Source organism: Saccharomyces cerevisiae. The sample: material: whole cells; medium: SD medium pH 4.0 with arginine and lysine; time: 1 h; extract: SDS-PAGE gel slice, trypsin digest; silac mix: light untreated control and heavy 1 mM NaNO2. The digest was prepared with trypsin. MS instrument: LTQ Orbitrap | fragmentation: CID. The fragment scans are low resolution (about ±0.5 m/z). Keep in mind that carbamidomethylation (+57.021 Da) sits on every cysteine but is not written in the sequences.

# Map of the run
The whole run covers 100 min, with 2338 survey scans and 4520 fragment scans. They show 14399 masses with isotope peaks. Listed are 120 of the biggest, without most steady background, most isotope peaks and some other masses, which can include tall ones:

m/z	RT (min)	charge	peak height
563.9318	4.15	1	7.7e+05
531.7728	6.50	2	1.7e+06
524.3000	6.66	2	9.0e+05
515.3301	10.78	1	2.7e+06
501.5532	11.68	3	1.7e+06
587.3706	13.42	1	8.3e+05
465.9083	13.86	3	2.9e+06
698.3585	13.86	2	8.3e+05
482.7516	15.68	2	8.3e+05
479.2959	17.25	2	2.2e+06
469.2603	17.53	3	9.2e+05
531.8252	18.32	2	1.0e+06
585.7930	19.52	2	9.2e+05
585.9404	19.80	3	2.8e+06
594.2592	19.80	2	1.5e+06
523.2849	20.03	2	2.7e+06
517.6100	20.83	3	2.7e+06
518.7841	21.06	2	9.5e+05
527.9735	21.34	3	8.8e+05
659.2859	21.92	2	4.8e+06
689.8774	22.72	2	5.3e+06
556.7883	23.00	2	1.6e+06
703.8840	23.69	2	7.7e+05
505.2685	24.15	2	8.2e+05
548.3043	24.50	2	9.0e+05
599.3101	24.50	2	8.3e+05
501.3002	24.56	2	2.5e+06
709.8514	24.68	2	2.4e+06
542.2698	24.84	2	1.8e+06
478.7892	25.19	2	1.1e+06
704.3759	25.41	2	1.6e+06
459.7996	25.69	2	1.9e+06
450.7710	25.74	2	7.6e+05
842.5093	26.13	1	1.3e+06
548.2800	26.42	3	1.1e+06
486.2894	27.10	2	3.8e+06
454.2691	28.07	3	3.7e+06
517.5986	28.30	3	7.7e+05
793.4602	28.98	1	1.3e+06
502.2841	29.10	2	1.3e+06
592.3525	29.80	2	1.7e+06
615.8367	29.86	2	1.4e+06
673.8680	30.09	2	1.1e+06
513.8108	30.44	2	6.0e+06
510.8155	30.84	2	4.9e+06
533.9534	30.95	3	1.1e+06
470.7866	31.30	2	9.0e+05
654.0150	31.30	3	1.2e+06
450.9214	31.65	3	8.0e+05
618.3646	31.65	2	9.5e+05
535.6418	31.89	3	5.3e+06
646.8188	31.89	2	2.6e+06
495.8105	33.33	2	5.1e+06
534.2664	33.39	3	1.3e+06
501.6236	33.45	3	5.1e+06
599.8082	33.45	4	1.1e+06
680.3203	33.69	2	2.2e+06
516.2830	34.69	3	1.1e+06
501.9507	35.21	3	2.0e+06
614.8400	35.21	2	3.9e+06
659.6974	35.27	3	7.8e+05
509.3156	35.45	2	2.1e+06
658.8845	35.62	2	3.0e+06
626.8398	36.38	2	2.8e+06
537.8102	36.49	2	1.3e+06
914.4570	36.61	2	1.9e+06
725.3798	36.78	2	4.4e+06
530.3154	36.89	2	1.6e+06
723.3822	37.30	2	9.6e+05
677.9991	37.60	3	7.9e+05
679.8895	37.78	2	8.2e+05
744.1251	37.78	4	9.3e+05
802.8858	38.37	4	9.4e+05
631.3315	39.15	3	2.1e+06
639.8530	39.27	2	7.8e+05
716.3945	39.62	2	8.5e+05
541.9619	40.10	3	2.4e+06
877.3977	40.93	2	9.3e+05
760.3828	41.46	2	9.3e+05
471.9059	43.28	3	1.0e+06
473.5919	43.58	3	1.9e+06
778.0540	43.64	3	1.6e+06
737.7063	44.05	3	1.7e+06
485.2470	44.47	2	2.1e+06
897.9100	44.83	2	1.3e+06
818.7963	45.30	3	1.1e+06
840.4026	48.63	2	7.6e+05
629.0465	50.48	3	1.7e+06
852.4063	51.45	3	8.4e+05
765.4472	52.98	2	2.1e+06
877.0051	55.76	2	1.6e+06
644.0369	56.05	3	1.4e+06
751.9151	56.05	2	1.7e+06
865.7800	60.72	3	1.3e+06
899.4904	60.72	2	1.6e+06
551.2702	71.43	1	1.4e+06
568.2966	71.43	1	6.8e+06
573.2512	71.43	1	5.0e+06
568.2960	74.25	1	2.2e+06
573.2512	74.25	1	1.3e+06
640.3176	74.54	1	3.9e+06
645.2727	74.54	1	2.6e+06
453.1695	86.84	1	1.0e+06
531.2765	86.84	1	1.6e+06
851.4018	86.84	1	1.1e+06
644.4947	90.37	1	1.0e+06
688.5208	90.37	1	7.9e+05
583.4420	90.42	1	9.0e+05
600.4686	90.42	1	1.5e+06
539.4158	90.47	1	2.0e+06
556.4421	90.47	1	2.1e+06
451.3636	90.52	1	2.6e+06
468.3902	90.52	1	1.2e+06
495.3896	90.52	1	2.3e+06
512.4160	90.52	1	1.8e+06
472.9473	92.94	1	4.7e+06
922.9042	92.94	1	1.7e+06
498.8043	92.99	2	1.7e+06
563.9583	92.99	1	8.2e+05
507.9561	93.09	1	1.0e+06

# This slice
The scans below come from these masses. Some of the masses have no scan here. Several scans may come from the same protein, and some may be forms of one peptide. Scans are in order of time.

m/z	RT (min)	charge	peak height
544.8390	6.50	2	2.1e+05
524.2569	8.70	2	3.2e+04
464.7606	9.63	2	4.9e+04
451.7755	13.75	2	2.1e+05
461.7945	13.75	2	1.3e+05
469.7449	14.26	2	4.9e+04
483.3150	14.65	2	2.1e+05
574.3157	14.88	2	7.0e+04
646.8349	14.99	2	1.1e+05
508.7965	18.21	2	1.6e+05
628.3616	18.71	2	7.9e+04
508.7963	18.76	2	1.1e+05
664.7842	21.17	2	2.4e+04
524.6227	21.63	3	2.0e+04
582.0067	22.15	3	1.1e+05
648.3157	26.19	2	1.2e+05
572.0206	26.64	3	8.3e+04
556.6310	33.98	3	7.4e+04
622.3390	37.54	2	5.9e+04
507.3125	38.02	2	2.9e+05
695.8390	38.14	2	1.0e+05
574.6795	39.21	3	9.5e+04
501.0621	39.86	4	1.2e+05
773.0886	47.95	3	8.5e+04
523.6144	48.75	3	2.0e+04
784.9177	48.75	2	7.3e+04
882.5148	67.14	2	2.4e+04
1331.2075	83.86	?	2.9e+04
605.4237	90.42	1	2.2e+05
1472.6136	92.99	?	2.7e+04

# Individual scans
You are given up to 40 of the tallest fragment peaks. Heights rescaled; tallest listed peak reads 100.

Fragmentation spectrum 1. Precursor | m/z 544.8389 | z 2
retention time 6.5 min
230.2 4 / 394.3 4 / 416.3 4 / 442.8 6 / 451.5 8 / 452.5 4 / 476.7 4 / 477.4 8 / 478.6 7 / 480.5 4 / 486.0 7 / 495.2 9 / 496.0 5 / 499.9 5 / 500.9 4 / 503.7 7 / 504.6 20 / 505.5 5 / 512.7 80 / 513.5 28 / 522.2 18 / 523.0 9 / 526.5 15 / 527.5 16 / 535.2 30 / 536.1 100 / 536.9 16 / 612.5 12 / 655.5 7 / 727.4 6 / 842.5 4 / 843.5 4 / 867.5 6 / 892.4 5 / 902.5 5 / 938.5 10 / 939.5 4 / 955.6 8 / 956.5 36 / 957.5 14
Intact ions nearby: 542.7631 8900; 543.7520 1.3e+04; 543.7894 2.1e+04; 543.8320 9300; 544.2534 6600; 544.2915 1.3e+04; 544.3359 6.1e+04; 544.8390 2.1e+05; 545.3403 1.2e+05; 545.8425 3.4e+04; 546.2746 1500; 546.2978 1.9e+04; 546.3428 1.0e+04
Peptide candidates:
- SVDK(+4.03)TEK(+4.03)AAK(+4.03) [very high, 99%]
Protein: Elongation factor 1-alpha (TEF1, P02994)
Annotated peaks:
230.2 4 ? / 394.3 4 y7^2+ / 416.3 4 b4-18 / 442.8 6 ? / 451.5 8 ? / 452.5 4 ? / 476.7 4 ? / 477.4 8 ? / 478.6 7 ? / 480.5 4 ? / 486.0 7 ? / 495.2 9 ? / 496.0 5 ? / 499.9 5 ? / 500.9 4 ? / 503.7 7 ? / 504.6 20 ? / 505.5 5 ? / 512.7 80 ? / 513.5 28 ? / 522.2 18 ? / 523.0 9 ? / 526.5 15 ? / 527.5 16 ? / 535.2 30 b5 / 536.1 100 prec-18^2+ / 536.9 16 ? / 612.5 12 ? / 655.5 7 y6 / 727.4 6 ? / 842.5 4 ? / 843.5 4 ? / 867.5 6 b8 / 892.4 5 ? / 902.5 5 y8 / 938.5 10 b9 / 939.5 4 b9 13C / 955.6 8 ? / 956.5 36 ? / 957.5 14 ?

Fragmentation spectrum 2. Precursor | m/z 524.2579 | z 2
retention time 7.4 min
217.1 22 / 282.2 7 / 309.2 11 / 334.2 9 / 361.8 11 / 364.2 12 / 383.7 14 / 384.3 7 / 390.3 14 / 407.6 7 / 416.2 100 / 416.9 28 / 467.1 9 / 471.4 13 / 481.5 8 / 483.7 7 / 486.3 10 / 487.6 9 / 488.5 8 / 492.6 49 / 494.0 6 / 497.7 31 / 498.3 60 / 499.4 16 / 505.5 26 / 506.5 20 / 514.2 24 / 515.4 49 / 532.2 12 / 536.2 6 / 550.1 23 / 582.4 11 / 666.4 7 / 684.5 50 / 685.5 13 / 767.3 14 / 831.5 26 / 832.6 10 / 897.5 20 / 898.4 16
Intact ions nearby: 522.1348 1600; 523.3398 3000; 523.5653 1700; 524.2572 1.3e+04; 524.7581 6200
Peptide candidates:
- SEM(+15.99)GEPIHK(+4.03) [very high, 99%]
Protein: Fatty acid synthase subunit beta (FAS1, P07149)
Annotated peaks:
217.1 22 b2 / 282.2 7 ? / 309.2 11 ? / 334.2 9 ? / 361.8 11 ? / 364.2 12 b3 / 383.7 14 ? / 384.3 7 y3-17 / 390.3 14 ? / 407.6 7 ? / 416.2 100 y7^2+ / 416.9 28 ? / 467.1 9 ? / 471.4 13 ? / 481.5 8 y4-17 / 483.7 7 ? / 486.3 10 ? / 487.6 9 ? / 488.5 8 ? / 492.6 49 ? / 494.0 6 ? / 497.7 31 ? / 498.3 60 y4 / 499.4 16 y4 13C / 505.5 26 ? / 506.5 20 ? / 514.2 24 ? / 515.4 49 prec-18^2+ / 532.2 12 b5-18 / 536.2 6 ? / 550.1 23 b5 / 582.4 11 ? / 666.4 7 y6-18 / 684.5 50 y6 / 685.5 13 y6 13C / 767.3 14 ? / 831.5 26 y7 / 832.6 10 y7 13C / 897.5 20 b8 / 898.4 16 ?

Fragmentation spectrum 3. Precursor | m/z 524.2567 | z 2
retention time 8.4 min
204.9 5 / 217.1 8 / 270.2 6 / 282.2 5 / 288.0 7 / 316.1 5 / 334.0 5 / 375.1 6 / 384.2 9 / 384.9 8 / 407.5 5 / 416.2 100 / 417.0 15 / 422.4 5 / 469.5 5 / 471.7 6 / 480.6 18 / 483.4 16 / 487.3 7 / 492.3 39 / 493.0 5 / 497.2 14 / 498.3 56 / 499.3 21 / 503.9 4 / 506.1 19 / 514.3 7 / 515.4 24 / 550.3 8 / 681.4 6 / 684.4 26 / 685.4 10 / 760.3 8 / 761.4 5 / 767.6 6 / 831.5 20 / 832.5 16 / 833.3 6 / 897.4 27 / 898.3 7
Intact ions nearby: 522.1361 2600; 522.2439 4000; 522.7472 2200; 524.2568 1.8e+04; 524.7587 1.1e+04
The same precursor as scan 2. Shared peaks include that scan's b2, b5, b8, y4, y6, y7 and y7^2+.
Peptide candidates:
- SEM(+15.99)GEPIHK(+4.03) [very high, 99%]
Protein: Fatty acid synthase subunit beta (FAS1, P07149)
Annotated peaks:
204.9 5 ? / 217.1 8 b2 / 270.2 6 y2-18 / 282.2 5 ? / 288.0 7 ? / 316.1 5 ? / 334.0 5 ? / 375.1 6 ? / 384.2 9 ? / 384.9 8 ? / 407.5 5 ? / 416.2 100 y7^2+ / 417.0 15 ? / 422.4 5 ? / 469.5 5 ? / 471.7 6 ? / 480.6 18 ? / 483.4 16 ? / 487.3 7 ? / 492.3 39 ? / 493.0 5 ? / 497.2 14 ? / 498.3 56 y4 / 499.3 21 y4 13C / 503.9 4 ? / 506.1 19 ? / 514.3 7 ? / 515.4 24 prec-18^2+ / 550.3 8 b5 / 681.4 6 ? / 684.4 26 y6 / 685.4 10 y6 13C / 760.3 8 b7 / 761.4 5 b7 13C / 767.6 6 ? / 831.5 20 y7 / 832.5 16 ? / 833.3 6 ? / 897.4 27 b8 / 898.3 7 b8 13C

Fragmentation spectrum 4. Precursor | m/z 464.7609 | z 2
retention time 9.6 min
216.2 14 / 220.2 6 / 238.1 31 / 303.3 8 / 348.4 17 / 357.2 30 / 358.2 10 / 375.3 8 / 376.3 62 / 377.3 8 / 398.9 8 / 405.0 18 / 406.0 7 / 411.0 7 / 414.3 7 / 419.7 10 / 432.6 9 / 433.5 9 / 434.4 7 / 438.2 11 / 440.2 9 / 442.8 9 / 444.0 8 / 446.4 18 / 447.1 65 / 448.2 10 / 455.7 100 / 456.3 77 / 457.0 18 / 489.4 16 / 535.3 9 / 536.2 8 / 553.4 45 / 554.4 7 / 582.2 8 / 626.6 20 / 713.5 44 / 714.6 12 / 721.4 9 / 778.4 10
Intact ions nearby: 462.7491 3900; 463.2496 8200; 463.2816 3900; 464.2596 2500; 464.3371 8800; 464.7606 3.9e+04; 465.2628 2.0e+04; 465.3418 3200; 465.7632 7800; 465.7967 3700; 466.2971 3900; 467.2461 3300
Peptide candidates:
- TNSHLPAGK(+4.03) [very high, 99%]
Protein: Fatty acid synthase subunit beta (FAS1, P07149)
Annotated peaks:
216.2 14 b2 / 220.2 6 ? / 238.1 31 ? / 303.3 8 b3 / 348.4 17 ? / 357.2 30 y7^2+ / 358.2 10 ? / 375.3 8 ? / 376.3 62 y4 / 377.3 8 y4 13C / 398.9 8 ? / 405.0 18 ? / 406.0 7 ? / 411.0 7 ? / 414.3 7 y8^2+ / 419.7 10 ? / 432.6 9 ? / 433.5 9 ? / 434.4 7 ? / 438.2 11 ? / 440.2 9 b4 / 442.8 9 ? / 444.0 8 ? / 446.4 18 ? / 447.1 65 ? / 448.2 10 ? / 455.7 100 prec-18^2+ / 456.3 77 ? / 457.0 18 ? / 489.4 16 y5 / 535.3 9 b5-18 / 536.2 8 ? / 553.4 45 b5 / 554.4 7 b5 13C / 582.2 8 ? / 626.6 20 y6 / 713.5 44 y7 / 714.6 12 y7 13C / 721.4 9 b7 / 778.4 10 b8

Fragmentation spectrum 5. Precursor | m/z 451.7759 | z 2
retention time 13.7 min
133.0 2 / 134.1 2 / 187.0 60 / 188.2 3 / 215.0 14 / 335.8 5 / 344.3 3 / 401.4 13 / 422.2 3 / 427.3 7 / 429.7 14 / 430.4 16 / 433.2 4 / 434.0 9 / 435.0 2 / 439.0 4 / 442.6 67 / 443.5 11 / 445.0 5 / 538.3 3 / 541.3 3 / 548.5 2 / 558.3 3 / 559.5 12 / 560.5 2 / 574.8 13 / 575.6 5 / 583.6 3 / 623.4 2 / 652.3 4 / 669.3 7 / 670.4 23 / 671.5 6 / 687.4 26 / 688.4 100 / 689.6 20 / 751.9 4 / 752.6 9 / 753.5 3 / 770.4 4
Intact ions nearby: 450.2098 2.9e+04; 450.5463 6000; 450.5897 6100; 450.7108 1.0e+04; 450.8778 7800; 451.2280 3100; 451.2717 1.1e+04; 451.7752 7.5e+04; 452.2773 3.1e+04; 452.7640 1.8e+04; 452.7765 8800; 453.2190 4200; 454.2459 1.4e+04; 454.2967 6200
Peptide candidates:
- TIEK(+4.03)FEK(+4.03) [very high, 99%]
Protein: Elongation factor 1-alpha (TEF1, P02994)
Annotated peaks:
133.0 2 ? / 134.1 2 ? / 187.0 60 a2 / 188.2 3 ? / 215.0 14 b2 / 335.8 5 ? / 344.3 3 b3 / 401.4 13 y6^2+ / 422.2 3 ? / 427.3 7 y3 / 429.7 14 ? / 430.4 16 ? / 433.2 4 ? / 434.0 9 ? / 435.0 2 ? / 439.0 4 ? / 442.6 67 prec-18^2+ / 443.5 11 ? / 445.0 5 ? / 538.3 3 ? / 541.3 3 y4-18 / 548.5 2 ? / 558.3 3 ? / 559.5 12 y4 / 560.5 2 y4 13C / 574.8 13 ? / 575.6 5 ? / 583.6 3 ? / 623.4 2 b5 / 652.3 4 ? / 669.3 7 ? / 670.4 23 y5-18 / 671.5 6 ? / 687.4 26 ? / 688.4 100 y5 / 689.6 20 y5 13C / 751.9 4 ? / 752.6 9 b6 / 753.5 3 b6 13C / 770.4 4 ?

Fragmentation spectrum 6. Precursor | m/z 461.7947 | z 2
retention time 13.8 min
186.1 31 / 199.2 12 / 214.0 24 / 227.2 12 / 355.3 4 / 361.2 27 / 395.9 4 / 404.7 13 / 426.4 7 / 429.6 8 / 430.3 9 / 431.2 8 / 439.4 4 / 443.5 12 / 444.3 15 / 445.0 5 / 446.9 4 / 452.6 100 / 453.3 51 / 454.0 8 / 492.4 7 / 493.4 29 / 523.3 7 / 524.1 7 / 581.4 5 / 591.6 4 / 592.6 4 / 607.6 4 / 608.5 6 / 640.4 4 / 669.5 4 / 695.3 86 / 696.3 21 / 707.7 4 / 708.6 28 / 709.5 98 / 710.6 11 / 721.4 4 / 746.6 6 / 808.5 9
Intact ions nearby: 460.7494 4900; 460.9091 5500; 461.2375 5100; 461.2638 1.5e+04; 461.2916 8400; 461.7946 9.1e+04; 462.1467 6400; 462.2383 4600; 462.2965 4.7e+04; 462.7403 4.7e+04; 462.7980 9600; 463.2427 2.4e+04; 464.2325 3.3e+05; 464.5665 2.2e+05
Peptide candidates:
- NVTDPIK(+4.03)K(+4.03) [very high, 99%]
Protein: 3-isopropylmalate dehydratase (LEU1, P07264)
Annotated peaks:
186.1 31 a2 / 199.2 12 ? / 214.0 24 b2 / 227.2 12 ? / 355.3 4 y6^2+ / 361.2 27 ? / 395.9 4 ? / 404.7 13 y7^2+ / 426.4 7 ? / 429.6 8 ? / 430.3 9 b4 / 431.2 8 ? / 439.4 4 ? / 443.5 12 ? / 444.3 15 ? / 445.0 5 ? / 446.9 4 ? / 452.6 100 prec-18^2+ / 453.3 51 ? / 454.0 8 ? / 492.4 7 ? / 493.4 29 y4 / 523.3 7 ? / 524.1 7 ? / 581.4 5 ? / 591.6 4 ? / 592.6 4 ? / 607.6 4 ? / 608.5 6 y5 / 640.4 4 b6 / 669.5 4 ? / 695.3 86 ? / 696.3 21 ? / 707.7 4 ? / 708.6 28 ? / 709.5 98 y6 / 710.6 11 y6 13C / 721.4 4 ? / 746.6 6 ? / 808.5 9 y7

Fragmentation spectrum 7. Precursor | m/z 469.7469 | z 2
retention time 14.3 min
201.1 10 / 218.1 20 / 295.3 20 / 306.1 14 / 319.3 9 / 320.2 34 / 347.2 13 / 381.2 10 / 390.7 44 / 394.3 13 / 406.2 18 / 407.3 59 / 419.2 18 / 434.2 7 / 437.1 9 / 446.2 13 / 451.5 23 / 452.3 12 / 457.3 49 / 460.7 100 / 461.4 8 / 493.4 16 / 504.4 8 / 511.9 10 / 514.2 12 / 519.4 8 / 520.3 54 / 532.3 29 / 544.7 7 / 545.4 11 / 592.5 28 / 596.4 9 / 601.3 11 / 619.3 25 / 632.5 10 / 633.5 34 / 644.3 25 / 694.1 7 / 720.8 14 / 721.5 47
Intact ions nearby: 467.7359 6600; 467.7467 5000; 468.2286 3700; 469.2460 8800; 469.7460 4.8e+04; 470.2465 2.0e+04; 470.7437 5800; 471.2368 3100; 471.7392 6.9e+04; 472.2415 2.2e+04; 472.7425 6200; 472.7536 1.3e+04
Peptide candidates:
- GCEVVVSGK(+4.03) [very high, 99%]
Protein: Small ribosomal subunit protein uS3 (RPS3, P05750)
Annotated peaks:
201.1 10 ? / 218.1 20 b2 / 295.3 20 y3 / 306.1 14 ? / 319.3 9 ? / 320.2 34 ? / 347.2 13 b3 / 381.2 10 ? / 390.7 44 ? / 394.3 13 y4 / 406.2 18 ? / 407.3 59 ? / 419.2 18 ? / 434.2 7 ? / 437.1 9 ? / 446.2 13 b4 / 451.5 23 ? / 452.3 12 ? / 457.3 49 ? / 460.7 100 prec-18^2+ / 461.4 8 ? / 493.4 16 y5 / 504.4 8 ? / 511.9 10 ? / 514.2 12 ? / 519.4 8 ? / 520.3 54 ? / 532.3 29 ? / 544.7 7 ? / 545.4 11 b5 / 592.5 28 y6 / 596.4 9 ? / 601.3 11 ? / 619.3 25 ? / 632.5 10 ? / 633.5 34 ? / 644.3 25 b6 / 694.1 7 ? / 720.8 14 ? / 721.5 47 y7

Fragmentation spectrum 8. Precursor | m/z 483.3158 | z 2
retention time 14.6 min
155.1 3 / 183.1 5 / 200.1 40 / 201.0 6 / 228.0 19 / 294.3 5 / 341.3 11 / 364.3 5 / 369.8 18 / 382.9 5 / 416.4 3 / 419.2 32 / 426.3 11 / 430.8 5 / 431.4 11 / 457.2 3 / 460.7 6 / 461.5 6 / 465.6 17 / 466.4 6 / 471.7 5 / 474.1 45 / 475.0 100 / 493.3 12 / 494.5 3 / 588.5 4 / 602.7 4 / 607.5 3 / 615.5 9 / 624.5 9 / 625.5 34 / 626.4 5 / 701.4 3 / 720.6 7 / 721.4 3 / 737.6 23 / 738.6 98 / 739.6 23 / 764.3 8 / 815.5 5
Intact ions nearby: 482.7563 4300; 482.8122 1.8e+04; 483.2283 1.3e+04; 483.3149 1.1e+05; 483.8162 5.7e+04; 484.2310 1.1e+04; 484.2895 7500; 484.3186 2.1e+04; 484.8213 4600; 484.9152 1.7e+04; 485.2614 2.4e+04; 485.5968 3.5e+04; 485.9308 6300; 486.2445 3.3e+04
Peptide candidates:
- NIIK(+4.03)ENVK(+4.03) [very high, 99%]
Protein: Fatty acid synthase subunit beta (FAS1, P07149)
Annotated peaks:
155.1 3 ? / 183.1 5 ? / 200.1 40 a2 / 201.0 6 ? / 228.0 19 b2 / 294.3 5 ? / 341.3 11 b3 / 364.3 5 y3 / 369.8 18 y6^2+ / 382.9 5 ? / 416.4 3 ? / 419.2 32 ? / 426.3 11 y7^2+ / 430.8 5 ? / 431.4 11 ? / 457.2 3 ? / 460.7 6 ? / 461.5 6 ? / 465.6 17 ? / 466.4 6 ? / 471.7 5 ? / 474.1 45 prec-18^2+ / 475.0 100 ? / 493.3 12 y4 / 494.5 3 y4 13C / 588.5 4 ? / 602.7 4 ? / 607.5 3 y5-18 / 615.5 9 ? / 624.5 9 ? / 625.5 34 y5 / 626.4 5 y5 13C / 701.4 3 ? / 720.6 7 y6-18 / 721.4 3 ? / 737.6 23 ? / 738.6 98 y6 / 739.6 23 y6 13C / 764.3 8 ? / 815.5 5 b7

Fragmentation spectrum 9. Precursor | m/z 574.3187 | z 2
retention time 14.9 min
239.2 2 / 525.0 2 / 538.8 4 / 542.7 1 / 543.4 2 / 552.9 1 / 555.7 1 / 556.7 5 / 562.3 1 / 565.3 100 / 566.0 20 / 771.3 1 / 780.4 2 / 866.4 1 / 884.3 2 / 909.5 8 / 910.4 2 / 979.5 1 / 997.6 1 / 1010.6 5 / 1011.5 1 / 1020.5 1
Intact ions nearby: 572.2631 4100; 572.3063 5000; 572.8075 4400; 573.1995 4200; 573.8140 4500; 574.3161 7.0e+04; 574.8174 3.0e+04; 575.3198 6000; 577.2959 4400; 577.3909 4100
Peptide candidates:
- HTESTASGIIK(+4.03) [very high, 99%]
Protein: Actin cytoskeleton-regulatory complex protein SLA1 (SLA1, P32790)
Annotated peaks:
239.2 2 b2 / 525.0 2 ? / 538.8 4 ? / 542.7 1 ? / 543.4 2 ? / 552.9 1 ? / 555.7 1 ? / 556.7 5 ? / 562.3 1 ? / 565.3 100 prec-18^2+ / 566.0 20 ? / 771.3 1 b8 / 780.4 2 y8 / 866.4 1 ? / 884.3 2 b9 / 909.5 8 y9 / 910.4 2 y9 13C / 979.5 1 ? / 997.6 1 b10 / 1010.6 5 y10 / 1011.5 1 y10 13C / 1020.5 1 ?

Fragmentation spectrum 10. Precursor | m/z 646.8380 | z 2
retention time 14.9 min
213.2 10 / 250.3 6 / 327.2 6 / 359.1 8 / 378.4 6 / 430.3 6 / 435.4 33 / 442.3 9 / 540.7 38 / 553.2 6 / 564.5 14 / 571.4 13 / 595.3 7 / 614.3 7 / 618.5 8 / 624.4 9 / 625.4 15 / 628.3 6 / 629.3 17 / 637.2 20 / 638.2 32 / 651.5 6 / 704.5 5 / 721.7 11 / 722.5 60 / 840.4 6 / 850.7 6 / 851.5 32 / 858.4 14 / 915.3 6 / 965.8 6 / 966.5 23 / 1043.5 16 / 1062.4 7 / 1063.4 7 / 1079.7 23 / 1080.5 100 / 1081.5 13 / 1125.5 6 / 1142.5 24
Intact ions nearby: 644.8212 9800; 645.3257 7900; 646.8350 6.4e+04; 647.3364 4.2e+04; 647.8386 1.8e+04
Peptide candidates:
- LVNDEASEGQVK(+4.03) [very high, 99%]
Protein: Trehalose synthase complex regulatory subunit TSL1 (TSL1, P38427)
Annotated peaks:
213.2 10 b2 / 250.3 6 y2 / 327.2 6 b3 / 359.1 8 ? / 378.4 6 y3 / 430.3 6 ? / 435.4 33 y4 / 442.3 9 b4 / 540.7 38 y10^2+ / 553.2 6 b5-18 / 564.5 14 y5 / 571.4 13 b5 / 595.3 7 ? / 614.3 7 a6 / 618.5 8 ? / 624.4 9 b6-18 / 625.4 15 b6-17 / 628.3 6 ? / 629.3 17 ? / 637.2 20 ? / 638.2 32 prec-18^2+ / 651.5 6 y6 / 704.5 5 y7-18 / 721.7 11 ? / 722.5 60 y7 / 840.4 6 b8-18 / 850.7 6 ? / 851.5 32 y8 / 858.4 14 b8 / 915.3 6 b9 / 965.8 6 ? / 966.5 23 y9 / 1043.5 16 b10 / 1062.4 7 ? / 1063.4 7 ? / 1079.7 23 ? / 1080.5 100 y10 / 1081.5 13 y10 13C / 1125.5 6 b11-17 / 1142.5 24 b11

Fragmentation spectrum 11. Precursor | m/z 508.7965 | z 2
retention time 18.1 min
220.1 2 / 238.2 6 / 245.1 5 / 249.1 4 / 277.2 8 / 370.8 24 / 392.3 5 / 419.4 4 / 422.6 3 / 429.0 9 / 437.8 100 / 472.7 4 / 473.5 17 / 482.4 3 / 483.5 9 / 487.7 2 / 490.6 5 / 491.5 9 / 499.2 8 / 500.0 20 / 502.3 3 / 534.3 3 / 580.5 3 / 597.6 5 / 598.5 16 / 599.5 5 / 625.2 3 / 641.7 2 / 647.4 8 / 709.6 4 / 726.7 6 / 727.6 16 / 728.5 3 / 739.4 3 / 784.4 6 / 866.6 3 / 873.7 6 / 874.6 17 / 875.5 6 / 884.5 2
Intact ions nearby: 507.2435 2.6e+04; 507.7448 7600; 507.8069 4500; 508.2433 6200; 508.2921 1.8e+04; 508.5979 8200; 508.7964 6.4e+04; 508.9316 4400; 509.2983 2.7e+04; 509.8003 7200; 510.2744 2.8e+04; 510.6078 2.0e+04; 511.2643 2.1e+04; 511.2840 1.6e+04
Peptide candidates:
- AAFEDLK(+4.03)SK(+4.03) [very high, 99%]
Protein: Fatty acid synthase subunit beta (FAS1, P07149)
Annotated peaks:
220.1 2 ? / 238.2 6 y2 / 245.1 5 ? / 249.1 4 ? / 277.2 8 ? / 370.8 24 ? / 392.3 5 ? / 419.4 4 b4 / 422.6 3 ? / 429.0 9 y7-18^2+ / 437.8 100 y7^2+ / 472.7 4 ? / 473.5 17 y8^2+ / 482.4 3 ? / 483.5 9 y4 / 487.7 2 ? / 490.6 5 ? / 491.5 9 ? / 499.2 8 ? / 500.0 20 prec-18^2+ / 502.3 3 ? / 534.3 3 b5 / 580.5 3 y5-18 / 597.6 5 ? / 598.5 16 y5 / 599.5 5 y5 13C / 625.2 3 ? / 641.7 2 ? / 647.4 8 b6 / 709.6 4 y6-18 / 726.7 6 ? / 727.6 16 y6 / 728.5 3 y6 13C / 739.4 3 ? / 784.4 6 ? / 866.6 3 b8 / 873.7 6 ? / 874.6 17 y7 / 875.5 6 y7 13C / 884.5 2 ?

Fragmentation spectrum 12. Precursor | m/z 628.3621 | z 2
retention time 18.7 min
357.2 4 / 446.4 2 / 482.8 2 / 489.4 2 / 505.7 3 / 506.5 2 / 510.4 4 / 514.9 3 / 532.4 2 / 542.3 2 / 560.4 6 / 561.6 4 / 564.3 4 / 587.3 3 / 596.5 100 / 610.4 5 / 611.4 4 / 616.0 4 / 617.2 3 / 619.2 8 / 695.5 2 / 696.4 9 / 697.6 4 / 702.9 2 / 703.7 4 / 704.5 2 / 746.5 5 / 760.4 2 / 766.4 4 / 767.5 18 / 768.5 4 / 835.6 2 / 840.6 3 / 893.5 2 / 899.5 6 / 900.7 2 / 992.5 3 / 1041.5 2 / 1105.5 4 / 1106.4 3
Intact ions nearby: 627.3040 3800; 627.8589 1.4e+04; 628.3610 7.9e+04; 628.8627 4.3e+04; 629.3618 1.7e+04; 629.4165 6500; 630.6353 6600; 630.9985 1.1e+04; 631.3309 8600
Peptide candidates:
- AGVEK(+4.03)AGEM(+15.99)VLK(+4.03) [very high, 99%]
Protein: Protein SCP160 (SCP160, P06105)
Annotated peaks:
357.2 4 b4 / 446.4 2 ? / 482.8 2 ? / 489.4 2 b5 / 505.7 3 ? / 506.5 2 ? / 510.4 4 y4 / 514.9 3 y9^2+ / 532.4 2 a6 / 542.3 2 b6-18 / 560.4 6 b6 / 561.6 4 ? / 564.3 4 ? / 587.3 3 ? / 596.5 100 ? / 610.4 5 ? / 611.4 4 ? / 616.0 4 ? / 617.2 3 b7 / 619.2 8 ? / 695.5 2 ? / 696.4 9 y6 / 697.6 4 y6 13C / 702.9 2 ? / 703.7 4 ? / 704.5 2 ? / 746.5 5 b8 / 760.4 2 ? / 766.4 4 ? / 767.5 18 y7 / 768.5 4 y7 13C / 835.6 2 ? / 840.6 3 ? / 893.5 2 b9 / 899.5 6 y8 / 900.7 2 y8 13C / 992.5 3 b10 / 1041.5 2 ? / 1105.5 4 b11 / 1106.4 3 b11 13C

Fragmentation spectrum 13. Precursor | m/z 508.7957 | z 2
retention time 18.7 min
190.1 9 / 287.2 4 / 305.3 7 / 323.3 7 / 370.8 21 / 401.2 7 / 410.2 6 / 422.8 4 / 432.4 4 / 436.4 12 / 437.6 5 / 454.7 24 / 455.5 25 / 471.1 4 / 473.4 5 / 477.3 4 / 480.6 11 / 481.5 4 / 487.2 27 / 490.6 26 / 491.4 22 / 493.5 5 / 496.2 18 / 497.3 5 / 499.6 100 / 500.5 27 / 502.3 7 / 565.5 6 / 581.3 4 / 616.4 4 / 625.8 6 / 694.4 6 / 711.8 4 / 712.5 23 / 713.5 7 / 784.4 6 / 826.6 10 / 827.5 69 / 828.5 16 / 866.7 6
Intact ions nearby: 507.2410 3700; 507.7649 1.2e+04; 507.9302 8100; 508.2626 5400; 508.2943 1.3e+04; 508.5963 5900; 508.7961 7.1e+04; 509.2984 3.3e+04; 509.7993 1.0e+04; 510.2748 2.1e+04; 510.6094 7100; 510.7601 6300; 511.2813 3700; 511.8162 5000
Peptide candidates:
- GK(+4.03)DFEITAK(+4.03) [very high, 99%]
Protein: Fatty acid synthase subunit beta (FAS1, P07149)
Annotated peaks:
190.1 9 b2 / 287.2 4 b3-18 / 305.3 7 ? / 323.3 7 y3 / 370.8 21 ? / 401.2 7 ? / 410.2 6 ? / 422.8 4 ? / 432.4 4 ? / 436.4 12 y4 / 437.6 5 y4 13C / 454.7 24 ? / 455.5 25 ? / 471.1 4 ? / 473.4 5 ? / 477.3 4 ? / 480.6 11 y8^2+ / 481.5 4 ? / 487.2 27 ? / 490.6 26 ? / 491.4 22 ? / 493.5 5 ? / 496.2 18 ? / 497.3 5 ? / 499.6 100 prec-18^2+ / 500.5 27 ? / 502.3 7 ? / 565.5 6 y5 / 581.3 4 b5 / 616.4 4 ? / 625.8 6 ? / 694.4 6 ? / 711.8 4 ? / 712.5 23 y6 / 713.5 7 y6 13C / 784.4 6 ? / 826.6 10 ? / 827.5 69 y7 / 828.5 16 y7 13C / 866.7 6 b8

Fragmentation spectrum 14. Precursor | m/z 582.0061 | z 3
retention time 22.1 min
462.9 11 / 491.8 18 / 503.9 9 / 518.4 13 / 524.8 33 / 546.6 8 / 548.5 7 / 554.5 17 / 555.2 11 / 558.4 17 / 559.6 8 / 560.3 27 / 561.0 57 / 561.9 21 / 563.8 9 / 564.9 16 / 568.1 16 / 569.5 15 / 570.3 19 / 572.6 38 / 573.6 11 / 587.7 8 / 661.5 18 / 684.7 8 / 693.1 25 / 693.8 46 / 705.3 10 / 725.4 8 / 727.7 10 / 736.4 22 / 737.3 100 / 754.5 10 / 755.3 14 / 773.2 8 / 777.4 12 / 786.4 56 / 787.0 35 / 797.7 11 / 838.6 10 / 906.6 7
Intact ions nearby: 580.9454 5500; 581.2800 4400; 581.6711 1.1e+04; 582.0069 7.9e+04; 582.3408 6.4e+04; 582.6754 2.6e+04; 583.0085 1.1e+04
Peptide candidates:
- ATVSPDK(+4.03)AK(+4.03)LDM(+15.99)IAQK(+4.03) [very high, 99%]
Protein: Eukaryotic translation initiation factor 3 subunit A (RPG1, P38249)
Annotated peaks:
462.9 11 ? / 491.8 18 ? / 503.9 9 ? / 518.4 13 ? / 524.8 33 y14^3+ / 546.6 8 ? / 548.5 7 ? / 554.5 17 ? / 555.2 11 ? / 558.4 17 ? / 559.6 8 ? / 560.3 27 ? / 561.0 57 ? / 561.9 21 ? / 563.8 9 ? / 564.9 16 ? / 568.1 16 b11^2+ / 569.5 15 ? / 570.3 19 ? / 572.6 38 ? / 573.6 11 ? / 587.7 8 y10^2+ / 661.5 18 ? / 684.7 8 ? / 693.1 25 ? / 693.8 46 y12^2+ / 705.3 10 ? / 725.4 8 y6 / 727.7 10 ? / 736.4 22 ? / 737.3 100 y13^2+ / 754.5 10 ? / 755.3 14 ? / 773.2 8 ? / 777.4 12 ? / 786.4 56 y14^2+ / 787.0 35 ? / 797.7 11 b15^2+ / 838.6 10 y7 / 906.6 7 b9

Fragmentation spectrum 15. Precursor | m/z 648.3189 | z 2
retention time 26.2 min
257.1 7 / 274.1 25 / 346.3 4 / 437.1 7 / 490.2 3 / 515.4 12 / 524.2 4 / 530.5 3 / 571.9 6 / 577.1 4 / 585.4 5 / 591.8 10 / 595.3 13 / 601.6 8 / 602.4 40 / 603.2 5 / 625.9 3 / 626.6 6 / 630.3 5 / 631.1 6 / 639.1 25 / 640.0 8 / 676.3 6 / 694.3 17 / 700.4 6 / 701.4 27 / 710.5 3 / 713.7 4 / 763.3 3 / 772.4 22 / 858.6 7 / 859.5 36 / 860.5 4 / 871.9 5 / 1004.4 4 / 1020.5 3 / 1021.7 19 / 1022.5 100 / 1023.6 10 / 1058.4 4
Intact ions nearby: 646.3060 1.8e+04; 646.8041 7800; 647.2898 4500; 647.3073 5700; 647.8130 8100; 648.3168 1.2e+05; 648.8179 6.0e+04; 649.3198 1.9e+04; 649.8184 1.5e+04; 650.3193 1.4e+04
Peptide candidates:
- LCYSAVSNYSK(+4.03) [very high, 99%]
Protein: Clathrin heavy chain (CHC1, P22137)
Annotated peaks:
257.1 7 b2-17 / 274.1 25 b2 / 346.3 4 ? / 437.1 7 b3 / 490.2 3 ? / 515.4 12 y4 / 524.2 4 b4 / 530.5 3 ? / 571.9 6 ? / 577.1 4 ? / 585.4 5 ? / 591.8 10 y10^2+ / 595.3 13 b5 / 601.6 8 ? / 602.4 40 y5 / 603.2 5 y5 13C / 625.9 3 ? / 626.6 6 ? / 630.3 5 ? / 631.1 6 ? / 639.1 25 prec-18^2+ / 640.0 8 ? / 676.3 6 b6-18 / 694.3 17 b6 / 700.4 6 ? / 701.4 27 y6 / 710.5 3 ? / 713.7 4 ? / 763.3 3 b7-18 / 772.4 22 y7 / 858.6 7 ? / 859.5 36 y8 / 860.5 4 y8 13C / 871.9 5 ? / 1004.4 4 ? / 1020.5 3 ? / 1021.7 19 ? / 1022.5 100 y9 / 1023.6 10 y9 13C / 1058.4 4 b9

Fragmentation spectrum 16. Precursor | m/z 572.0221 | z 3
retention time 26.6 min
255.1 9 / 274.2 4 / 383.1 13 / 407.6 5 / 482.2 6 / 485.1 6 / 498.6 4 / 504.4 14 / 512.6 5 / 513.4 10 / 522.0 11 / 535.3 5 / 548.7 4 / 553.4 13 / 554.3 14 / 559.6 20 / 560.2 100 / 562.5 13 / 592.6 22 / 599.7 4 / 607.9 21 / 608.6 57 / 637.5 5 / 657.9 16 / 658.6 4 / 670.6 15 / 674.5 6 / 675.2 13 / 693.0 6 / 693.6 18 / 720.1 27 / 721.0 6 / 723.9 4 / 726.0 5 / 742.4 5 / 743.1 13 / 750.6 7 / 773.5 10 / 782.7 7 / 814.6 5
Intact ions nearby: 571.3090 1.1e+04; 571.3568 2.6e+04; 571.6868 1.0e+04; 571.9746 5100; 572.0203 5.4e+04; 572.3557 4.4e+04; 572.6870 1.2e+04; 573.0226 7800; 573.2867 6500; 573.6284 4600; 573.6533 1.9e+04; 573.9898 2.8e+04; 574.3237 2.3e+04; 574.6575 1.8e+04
Peptide candidates:
- QTVAVGVIK(+4.03)SVDK(+4.03)TEK(+4.03) [high, 90%]
Protein: Elongation factor 1-alpha (TEF1, P02994)
Annotated peaks:
255.1 9 ? / 274.2 4 ? / 383.1 13 ? / 407.6 5 ? / 482.2 6 b5-17 / 485.1 6 ? / 498.6 4 ? / 504.4 14 ? / 512.6 5 ? / 513.4 10 y4 / 522.0 11 ? / 535.3 5 ? / 548.7 4 ? / 553.4 13 ? / 554.3 14 ? / 559.6 20 ? / 560.2 100 ? / 562.5 13 ? / 592.6 22 b12-18^2+ / 599.7 4 ? / 607.9 21 ? / 608.6 57 y11^2+ / 637.5 5 ? / 657.9 16 y12^2+ / 658.6 4 ? / 670.6 15 ? / 674.5 6 ? / 675.2 13 ? / 693.0 6 ? / 693.6 18 y13^2+ / 720.1 27 ? / 721.0 6 ? / 723.9 4 ? / 726.0 5 ? / 742.4 5 ? / 743.1 13 y14^2+ / 750.6 7 ? / 773.5 10 b15-18^2+ / 782.7 7 b15^2+ / 814.6 5 y7

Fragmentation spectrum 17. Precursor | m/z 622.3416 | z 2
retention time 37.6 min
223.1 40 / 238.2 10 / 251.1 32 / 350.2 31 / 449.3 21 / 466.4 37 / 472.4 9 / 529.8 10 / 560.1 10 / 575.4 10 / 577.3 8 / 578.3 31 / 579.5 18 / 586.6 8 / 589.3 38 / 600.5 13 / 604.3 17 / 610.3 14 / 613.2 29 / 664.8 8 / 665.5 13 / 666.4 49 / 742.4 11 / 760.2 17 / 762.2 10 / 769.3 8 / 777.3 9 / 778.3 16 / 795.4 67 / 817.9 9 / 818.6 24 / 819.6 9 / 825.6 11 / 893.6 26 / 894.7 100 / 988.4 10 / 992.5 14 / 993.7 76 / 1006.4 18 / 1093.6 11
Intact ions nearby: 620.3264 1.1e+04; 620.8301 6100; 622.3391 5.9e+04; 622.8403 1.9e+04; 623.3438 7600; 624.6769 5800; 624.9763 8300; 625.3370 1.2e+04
Peptide candidates:
- SYVVESLDISK(+4.03) [very high, 99%]
Protein: Protein SCP160 (SCP160, P06105)
Annotated peaks:
223.1 40 a2 / 238.2 10 y2 / 251.1 32 b2 / 350.2 31 b3 / 449.3 21 b4 / 466.4 37 y4 / 472.4 9 ? / 529.8 10 ? / 560.1 10 ? / 575.4 10 ? / 577.3 8 ? / 578.3 31 b5 / 579.5 18 ? / 586.6 8 ? / 589.3 38 ? / 600.5 13 ? / 604.3 17 ? / 610.3 14 ? / 613.2 29 prec-18^2+ / 664.8 8 ? / 665.5 13 b6 / 666.4 49 y6 / 742.4 11 ? / 760.2 17 ? / 762.2 10 ? / 769.3 8 ? / 777.3 9 ? / 778.3 16 b7 / 795.4 67 y7 / 817.9 9 ? / 818.6 24 ? / 819.6 9 ? / 825.6 11 ? / 893.6 26 b8 / 894.7 100 y8 / 988.4 10 b9-18 / 992.5 14 ? / 993.7 76 y9 / 1006.4 18 b9 / 1093.6 11 b10

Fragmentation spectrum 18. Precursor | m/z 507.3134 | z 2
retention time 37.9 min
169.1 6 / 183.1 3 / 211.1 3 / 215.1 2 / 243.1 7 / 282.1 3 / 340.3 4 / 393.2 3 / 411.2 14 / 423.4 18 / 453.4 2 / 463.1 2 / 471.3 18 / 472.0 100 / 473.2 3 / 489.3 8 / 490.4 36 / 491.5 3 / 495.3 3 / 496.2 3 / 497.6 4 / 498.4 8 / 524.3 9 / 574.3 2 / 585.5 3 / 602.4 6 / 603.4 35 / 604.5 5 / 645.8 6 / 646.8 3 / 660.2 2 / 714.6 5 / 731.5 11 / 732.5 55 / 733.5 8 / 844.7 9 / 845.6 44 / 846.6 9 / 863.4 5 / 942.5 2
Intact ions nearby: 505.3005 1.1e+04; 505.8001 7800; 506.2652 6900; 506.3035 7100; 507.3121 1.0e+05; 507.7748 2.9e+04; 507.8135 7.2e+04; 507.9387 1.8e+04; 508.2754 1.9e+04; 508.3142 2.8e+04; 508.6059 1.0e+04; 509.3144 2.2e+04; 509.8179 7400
Peptide candidates:
- APIEIPLEK(+4.03) [very high, 99%]
Protein: Protein SCP160 (SCP160, P06105)
Annotated peaks:
169.1 6 b2 / 183.1 3 ? / 211.1 3 ? / 215.1 2 ? / 243.1 7 ? / 282.1 3 b3 / 340.3 4 ? / 393.2 3 ? / 411.2 14 b4 / 423.4 18 y7^2+ / 453.4 2 ? / 463.1 2 ? / 471.3 18 ? / 472.0 100 y8^2+ / 473.2 3 ? / 489.3 8 ? / 490.4 36 y4 / 491.5 3 y4 13C / 495.3 3 ? / 496.2 3 ? / 497.6 4 ? / 498.4 8 prec-18^2+ / 524.3 9 b5 / 574.3 2 ? / 585.5 3 y5-18 / 602.4 6 ? / 603.4 35 y5 / 604.5 5 y5 13C / 645.8 6 ? / 646.8 3 ? / 660.2 2 ? / 714.6 5 y6-18 / 731.5 11 ? / 732.5 55 y6 / 733.5 8 y6 13C / 844.7 9 ? / 845.6 44 y7 / 846.6 9 y7 13C / 863.4 5 b8 / 942.5 2 y8

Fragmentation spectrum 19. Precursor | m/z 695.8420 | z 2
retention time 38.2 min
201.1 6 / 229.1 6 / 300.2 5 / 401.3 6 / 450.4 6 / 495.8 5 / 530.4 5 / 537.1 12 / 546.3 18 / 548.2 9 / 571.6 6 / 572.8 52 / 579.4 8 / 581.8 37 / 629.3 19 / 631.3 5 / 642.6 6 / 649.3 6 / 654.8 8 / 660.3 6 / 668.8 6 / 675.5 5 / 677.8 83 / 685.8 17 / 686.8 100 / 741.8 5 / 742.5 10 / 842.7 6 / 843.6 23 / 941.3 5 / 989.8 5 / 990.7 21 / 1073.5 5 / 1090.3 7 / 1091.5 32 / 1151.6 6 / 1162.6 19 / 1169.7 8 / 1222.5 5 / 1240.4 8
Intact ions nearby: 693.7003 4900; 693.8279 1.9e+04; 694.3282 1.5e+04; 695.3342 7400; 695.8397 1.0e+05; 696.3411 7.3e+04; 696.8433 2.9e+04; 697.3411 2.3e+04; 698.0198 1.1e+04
Peptide candidates:
- DLATM(+15.99)TYEEVAK(+4.03) [very high, 99%]
Protein: Fatty acid synthase subunit beta (FAS1, P07149)
Annotated peaks:
201.1 6 a2 / 229.1 6 b2 / 300.2 5 b3 / 401.3 6 b4 / 450.4 6 y4 / 495.8 5 y8^2+ / 530.4 5 b5-18 / 537.1 12 ? / 546.3 18 y9^2+ / 548.2 9 b5 / 571.6 6 ? / 572.8 52 y10-18^2+ / 579.4 8 y5 / 581.8 37 y10^2+ / 629.3 19 y11-18^2+ / 631.3 5 b6-18 / 642.6 6 ? / 649.3 6 b6 / 654.8 8 ? / 660.3 6 ? / 668.8 6 ? / 675.5 5 ? / 677.8 83 ? / 685.8 17 ? / 686.8 100 prec-18^2+ / 741.8 5 ? / 742.5 10 y6 / 842.7 6 ? / 843.6 23 y7 / 941.3 5 b8 / 989.8 5 ? / 990.7 21 y8 / 1073.5 5 y9-18 / 1090.3 7 ? / 1091.5 32 y9 / 1151.6 6 b10-18 / 1162.6 19 y10 / 1169.7 8 b10 / 1222.5 5 b11-18 / 1240.4 8 ?

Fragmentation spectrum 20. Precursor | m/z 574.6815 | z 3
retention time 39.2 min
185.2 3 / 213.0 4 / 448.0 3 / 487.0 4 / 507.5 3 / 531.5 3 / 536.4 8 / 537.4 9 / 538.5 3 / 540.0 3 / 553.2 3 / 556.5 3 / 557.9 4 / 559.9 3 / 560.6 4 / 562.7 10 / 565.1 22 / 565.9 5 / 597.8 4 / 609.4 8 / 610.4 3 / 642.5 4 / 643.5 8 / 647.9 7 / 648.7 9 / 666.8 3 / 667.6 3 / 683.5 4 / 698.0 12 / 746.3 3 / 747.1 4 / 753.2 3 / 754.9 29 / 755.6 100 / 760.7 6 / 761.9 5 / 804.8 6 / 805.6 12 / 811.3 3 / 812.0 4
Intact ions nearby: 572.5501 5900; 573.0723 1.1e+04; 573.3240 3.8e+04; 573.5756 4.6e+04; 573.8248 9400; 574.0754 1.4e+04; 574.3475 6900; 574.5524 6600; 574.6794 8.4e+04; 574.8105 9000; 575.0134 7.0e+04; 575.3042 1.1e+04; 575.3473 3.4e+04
Peptide candidates:
- VLDVTK(+4.03)EAQANLLTAK(+4.03) [high, 85%]
Protein: DNA-directed RNA polymerase II subunit RPB1 (RPO21, P04050)
Annotated peaks:
185.2 3 a2 / 213.0 4 b2 / 448.0 3 ? / 487.0 4 ? / 507.5 3 ? / 531.5 3 ? / 536.4 8 ? / 537.4 9 ? / 538.5 3 ? / 540.0 3 ? / 553.2 3 ? / 556.5 3 ? / 557.9 4 ? / 559.9 3 ? / 560.6 4 ? / 562.7 10 ? / 565.1 22 ? / 565.9 5 ? / 597.8 4 ? / 609.4 8 ? / 610.4 3 ? / 642.5 4 b6-18 / 643.5 8 b6-17 or b12^2+ / 647.9 7 ? / 648.7 9 y12^2+ / 666.8 3 ? / 667.6 3 ? / 683.5 4 ? / 698.0 12 y13^2+ / 746.3 3 ? / 747.1 4 ? / 753.2 3 ? / 754.9 29 ? / 755.6 100 y14^2+ / 760.7 6 ? / 761.9 5 ? / 804.8 6 ? / 805.6 12 ? / 811.3 3 ? / 812.0 4 y15^2+

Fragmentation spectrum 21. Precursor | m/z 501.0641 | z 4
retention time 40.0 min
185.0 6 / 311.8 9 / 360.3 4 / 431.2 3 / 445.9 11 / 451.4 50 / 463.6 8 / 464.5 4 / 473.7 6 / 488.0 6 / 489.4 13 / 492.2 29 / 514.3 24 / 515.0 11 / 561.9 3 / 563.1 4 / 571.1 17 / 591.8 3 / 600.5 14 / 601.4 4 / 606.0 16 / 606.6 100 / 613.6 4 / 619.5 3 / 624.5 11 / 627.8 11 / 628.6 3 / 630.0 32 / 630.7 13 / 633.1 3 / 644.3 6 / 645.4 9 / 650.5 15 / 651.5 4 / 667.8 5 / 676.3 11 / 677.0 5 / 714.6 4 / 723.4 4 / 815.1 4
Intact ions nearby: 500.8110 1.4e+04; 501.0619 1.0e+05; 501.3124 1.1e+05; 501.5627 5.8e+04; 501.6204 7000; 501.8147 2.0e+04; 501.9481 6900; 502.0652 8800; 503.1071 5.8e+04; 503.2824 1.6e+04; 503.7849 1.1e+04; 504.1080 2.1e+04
Peptide candidates:
- LAGK(+4.03)YIPNLTAK(+4.03)PFQVTK(+4.03) [very high, 99%]
Protein: Fatty acid synthase subunit beta (FAS1, P07149)
Annotated peaks:
185.0 6 b2 / 311.8 9 ? / 360.3 4 ? / 431.2 3 ? / 445.9 11 ? / 451.4 50 y12^3+ / 463.6 8 ? / 464.5 4 ? / 473.7 6 ? / 488.0 6 b9^2+ / 489.4 13 ? / 492.2 29 ? / 514.3 24 y9^2+ / 515.0 11 ? / 561.9 3 ? / 563.1 4 ? / 571.1 17 y10^2+ / 591.8 3 ? / 600.5 14 ? / 601.4 4 ? / 606.0 16 ? / 606.6 100 y16^3+ / 613.6 4 ? / 619.5 3 ? / 624.5 11 ? / 627.8 11 y11^2+ / 628.6 3 ? / 630.0 32 y17^3+ / 630.7 13 ? / 633.1 3 ? / 644.3 6 ? / 645.4 9 ? / 650.5 15 b6 / 651.5 4 b6 13C / 667.8 5 ? / 676.3 11 y12^2+ / 677.0 5 ? / 714.6 4 ? / 723.4 4 y6 / 815.1 4 ?

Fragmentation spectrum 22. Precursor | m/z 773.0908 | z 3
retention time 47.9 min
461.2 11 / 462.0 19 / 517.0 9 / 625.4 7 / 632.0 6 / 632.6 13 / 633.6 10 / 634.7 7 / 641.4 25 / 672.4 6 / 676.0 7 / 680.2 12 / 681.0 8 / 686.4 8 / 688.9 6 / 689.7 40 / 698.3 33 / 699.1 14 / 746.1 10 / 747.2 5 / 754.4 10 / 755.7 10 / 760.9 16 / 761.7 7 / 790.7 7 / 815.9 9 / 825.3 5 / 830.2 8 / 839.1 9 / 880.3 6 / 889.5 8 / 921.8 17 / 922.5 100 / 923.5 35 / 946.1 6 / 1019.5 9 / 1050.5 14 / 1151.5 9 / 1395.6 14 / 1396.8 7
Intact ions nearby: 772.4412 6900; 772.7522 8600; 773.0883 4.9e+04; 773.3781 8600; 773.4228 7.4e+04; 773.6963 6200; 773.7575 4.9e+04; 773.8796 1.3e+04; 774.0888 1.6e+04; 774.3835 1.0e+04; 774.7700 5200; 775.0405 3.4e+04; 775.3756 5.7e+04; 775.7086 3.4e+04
Peptide candidates:
- SEK(+4.03)GLLSATQFTQPALTLM(+15.99)EK(+4.03) [very high, 99%]
Protein: Fatty acid synthase subunit beta (FAS1, P07149)
Annotated peaks:
461.2 11 ? / 462.0 19 y8^2+ / 517.0 9 ? / 625.4 7 b12-18^2+ / 632.0 6 ? / 632.6 13 ? / 633.6 10 ? / 634.7 7 ? / 641.4 25 y5 / 672.4 6 ? / 676.0 7 ? / 680.2 12 ? / 681.0 8 ? / 686.4 8 ? / 688.9 6 ? / 689.7 40 ? / 698.3 33 b13^2+ / 699.1 14 ? / 746.1 10 ? / 747.2 5 ? / 754.4 10 y6 / 755.7 10 ? / 760.9 16 ? / 761.7 7 ? / 790.7 7 ? / 815.9 9 ? / 825.3 5 y7 / 830.2 8 b16-18^2+ / 839.1 9 b16^2+ / 880.3 6 ? / 889.5 8 b17^2+ / 921.8 17 ? / 922.5 100 y8 / 923.5 35 y8 13C / 946.1 6 b18^2+ / 1019.5 9 b10 or b19^2+ / 1050.5 14 y9 / 1151.5 9 y10 / 1395.6 14 b13 / 1396.8 7 b13 13C

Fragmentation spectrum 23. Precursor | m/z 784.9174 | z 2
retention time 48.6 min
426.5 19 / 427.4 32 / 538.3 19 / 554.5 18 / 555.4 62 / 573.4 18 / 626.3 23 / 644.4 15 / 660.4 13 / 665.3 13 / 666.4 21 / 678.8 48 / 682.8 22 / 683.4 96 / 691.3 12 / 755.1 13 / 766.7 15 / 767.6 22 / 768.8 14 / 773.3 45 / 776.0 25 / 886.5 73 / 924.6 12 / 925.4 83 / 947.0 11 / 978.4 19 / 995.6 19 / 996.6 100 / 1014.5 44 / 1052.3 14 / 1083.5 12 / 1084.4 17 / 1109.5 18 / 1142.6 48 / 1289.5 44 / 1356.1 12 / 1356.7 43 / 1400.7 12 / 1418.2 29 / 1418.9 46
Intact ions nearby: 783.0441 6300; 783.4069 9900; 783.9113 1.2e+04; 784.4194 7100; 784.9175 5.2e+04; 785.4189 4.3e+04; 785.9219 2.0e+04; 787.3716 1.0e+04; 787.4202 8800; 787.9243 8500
Peptide candidates:
- VISCLAELQQFEK(+4.03) [very high, 99%]
Protein: Clathrin heavy chain (CHC1, P22137)
Annotated peaks:
426.5 19 ? / 427.4 32 y3 / 538.3 19 y4-17 / 554.5 18 ? / 555.4 62 y4 / 573.4 18 b5 / 626.3 23 b6-18 / 644.4 15 b6 / 660.4 13 ? / 665.3 13 y5-18 / 666.4 21 y5-17 / 678.8 48 y11^2+ / 682.8 22 ? / 683.4 96 y5 / 691.3 12 ? / 755.1 13 ? / 766.7 15 ? / 767.6 22 ? / 768.8 14 ? / 773.3 45 b7 / 776.0 25 prec-18^2+ / 886.5 73 b8 / 924.6 12 ? / 925.4 83 y7 / 947.0 11 ? / 978.4 19 ? / 995.6 19 ? / 996.6 100 y8 / 1014.5 44 b9 / 1052.3 14 ? / 1083.5 12 ? / 1084.4 17 ? / 1109.5 18 y9 / 1142.6 48 b10 / 1289.5 44 b11 / 1356.1 12 ? / 1356.7 43 y11 / 1400.7 12 b12-18 / 1418.2 29 ? / 1418.9 46 b12

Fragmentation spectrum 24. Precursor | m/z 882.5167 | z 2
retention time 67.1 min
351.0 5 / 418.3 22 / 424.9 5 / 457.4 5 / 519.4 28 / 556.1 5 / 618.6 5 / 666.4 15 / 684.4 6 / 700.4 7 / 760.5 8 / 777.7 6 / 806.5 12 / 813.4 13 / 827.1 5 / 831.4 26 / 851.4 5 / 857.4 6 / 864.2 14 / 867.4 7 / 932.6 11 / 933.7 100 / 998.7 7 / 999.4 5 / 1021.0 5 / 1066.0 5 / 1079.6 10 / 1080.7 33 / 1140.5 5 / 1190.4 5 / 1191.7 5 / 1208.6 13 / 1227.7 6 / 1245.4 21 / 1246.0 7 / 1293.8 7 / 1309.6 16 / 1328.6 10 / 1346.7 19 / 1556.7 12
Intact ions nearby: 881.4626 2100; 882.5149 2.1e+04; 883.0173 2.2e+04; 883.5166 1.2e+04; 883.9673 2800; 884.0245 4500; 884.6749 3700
Peptide candidates:
- LIDLTQFPAFVTPLGK(+4.03) [very high, 99%]
Protein: Pyruvate decarboxylase isozyme 3 (PDC6, P26263)
Annotated peaks:
351.0 5 ? / 418.3 22 y4 / 424.9 5 ? / 457.4 5 ? / 519.4 28 y5 / 556.1 5 b5 / 618.6 5 ? / 666.4 15 b6-18 / 684.4 6 b6 / 700.4 7 ? / 760.5 8 y14-18^2+ / 777.7 6 ? / 806.5 12 ? / 813.4 13 b7-18 / 827.1 5 ? / 831.4 26 b7 / 851.4 5 ? / 857.4 6 ? / 864.2 14 ? / 867.4 7 ? / 932.6 11 ? / 933.7 100 y9 / 998.7 7 ? / 999.4 5 b9 / 1021.0 5 ? / 1066.0 5 ? / 1079.6 10 ? / 1080.7 33 y10 / 1140.5 5 ? / 1190.4 5 ? / 1191.7 5 y11-17 / 1208.6 13 y11 / 1227.7 6 b11-18 / 1245.4 21 b11 / 1246.0 7 ? / 1293.8 7 ? / 1309.6 16 y12 / 1328.6 10 b12-18 / 1346.7 19 b12 / 1556.7 12 b14

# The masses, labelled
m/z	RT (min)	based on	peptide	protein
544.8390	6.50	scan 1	SVDK(+4.03)TEK(+4.03)AAK(+4.03)	TEF1
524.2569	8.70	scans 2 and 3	SEM(+15.99)GEPIHK(+4.03)	FAS1
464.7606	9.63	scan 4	TNSHLPAGK(+4.03)	FAS1
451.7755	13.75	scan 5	TIEK(+4.03)FEK(+4.03)	TEF1
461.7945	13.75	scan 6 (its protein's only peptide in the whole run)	NVTDPIK(+4.03)K(+4.03)	LEU1 (rests on one peptide)
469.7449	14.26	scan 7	GCEVVVSGK(+4.03)	RPS3
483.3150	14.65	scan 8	NIIK(+4.03)ENVK(+4.03)	FAS1
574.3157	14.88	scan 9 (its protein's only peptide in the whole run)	HTESTASGIIK(+4.03)	SLA1 (rests on one peptide)
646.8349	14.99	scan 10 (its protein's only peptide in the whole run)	LVNDEASEGQVK(+4.03)	TSL1 (rests on one peptide)
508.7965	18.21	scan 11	AAFEDLK(+4.03)SK(+4.03)	FAS1
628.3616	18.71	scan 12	AGVEK(+4.03)AGEM(+15.99)VLK(+4.03)	SCP160
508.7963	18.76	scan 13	GK(+4.03)DFEITAK(+4.03)	FAS1
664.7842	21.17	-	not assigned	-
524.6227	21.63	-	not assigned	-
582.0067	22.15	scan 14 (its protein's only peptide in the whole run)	ATVSPDK(+4.03)AK(+4.03)LDM(+15.99)IAQK(+4.03)	RPG1 (rests on one peptide)
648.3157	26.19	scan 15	LCYSAVSNYSK(+4.03)	CHC1
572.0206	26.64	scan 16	QTVAVGVIK(+4.03)SVDK(+4.03)TEK(+4.03)	TEF1
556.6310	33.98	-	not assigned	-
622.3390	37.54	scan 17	SYVVESLDISK(+4.03)	SCP160
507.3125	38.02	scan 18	APIEIPLEK(+4.03)	SCP160
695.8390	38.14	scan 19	DLATM(+15.99)TYEEVAK(+4.03)	FAS1
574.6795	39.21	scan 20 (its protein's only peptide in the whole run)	VLDVTK(+4.03)EAQANLLTAK(+4.03)	RPO21 (rests on one peptide)
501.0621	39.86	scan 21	LAGK(+4.03)YIPNLTAK(+4.03)PFQVTK(+4.03)	FAS1
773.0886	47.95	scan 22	SEK(+4.03)GLLSATQFTQPALTLM(+15.99)EK(+4.03)	FAS1
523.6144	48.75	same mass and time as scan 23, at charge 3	VISCLAELQQFEK(+4.03)	CHC1
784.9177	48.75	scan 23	VISCLAELQQFEK(+4.03)	CHC1
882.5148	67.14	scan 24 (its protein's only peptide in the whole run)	LIDLTQFPAFVTPLGK(+4.03)	PDC6 (rests on one peptide)
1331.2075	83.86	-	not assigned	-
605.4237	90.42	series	probably an ethoxylated polymer, in a series with steps of C2H4O	-
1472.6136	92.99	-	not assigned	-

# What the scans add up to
- Scans 1, 5 and 16: 3 peptides of Elongation factor 1-alpha (TEF1, P02994). These scans cover residues 38-44 and 429-447 of its 458 residues.
- Scans 2, 3, 4, 8, 11, 13, 19, 21 and 22: 8 peptides of Fatty acid synthase subunit beta (FAS1, P07149). These scans cover residues 356-364, 848-856, 913-924, 1287-1295, 1766-1795, 1995-2002 and 2006-2023 of its 2051 residues.
- Scans 12, 17 and 18: 3 peptides of Protein SCP160 (SCP160, P06105). These scans cover residues 388-398, 1057-1065 and 1207-1218 of its 1222 residues.
- Scans 15 and 23: 2 peptides of Clathrin heavy chain (CHC1, P22137). These scans cover residues 492-504 and 1222-1232 of its 1653 residues.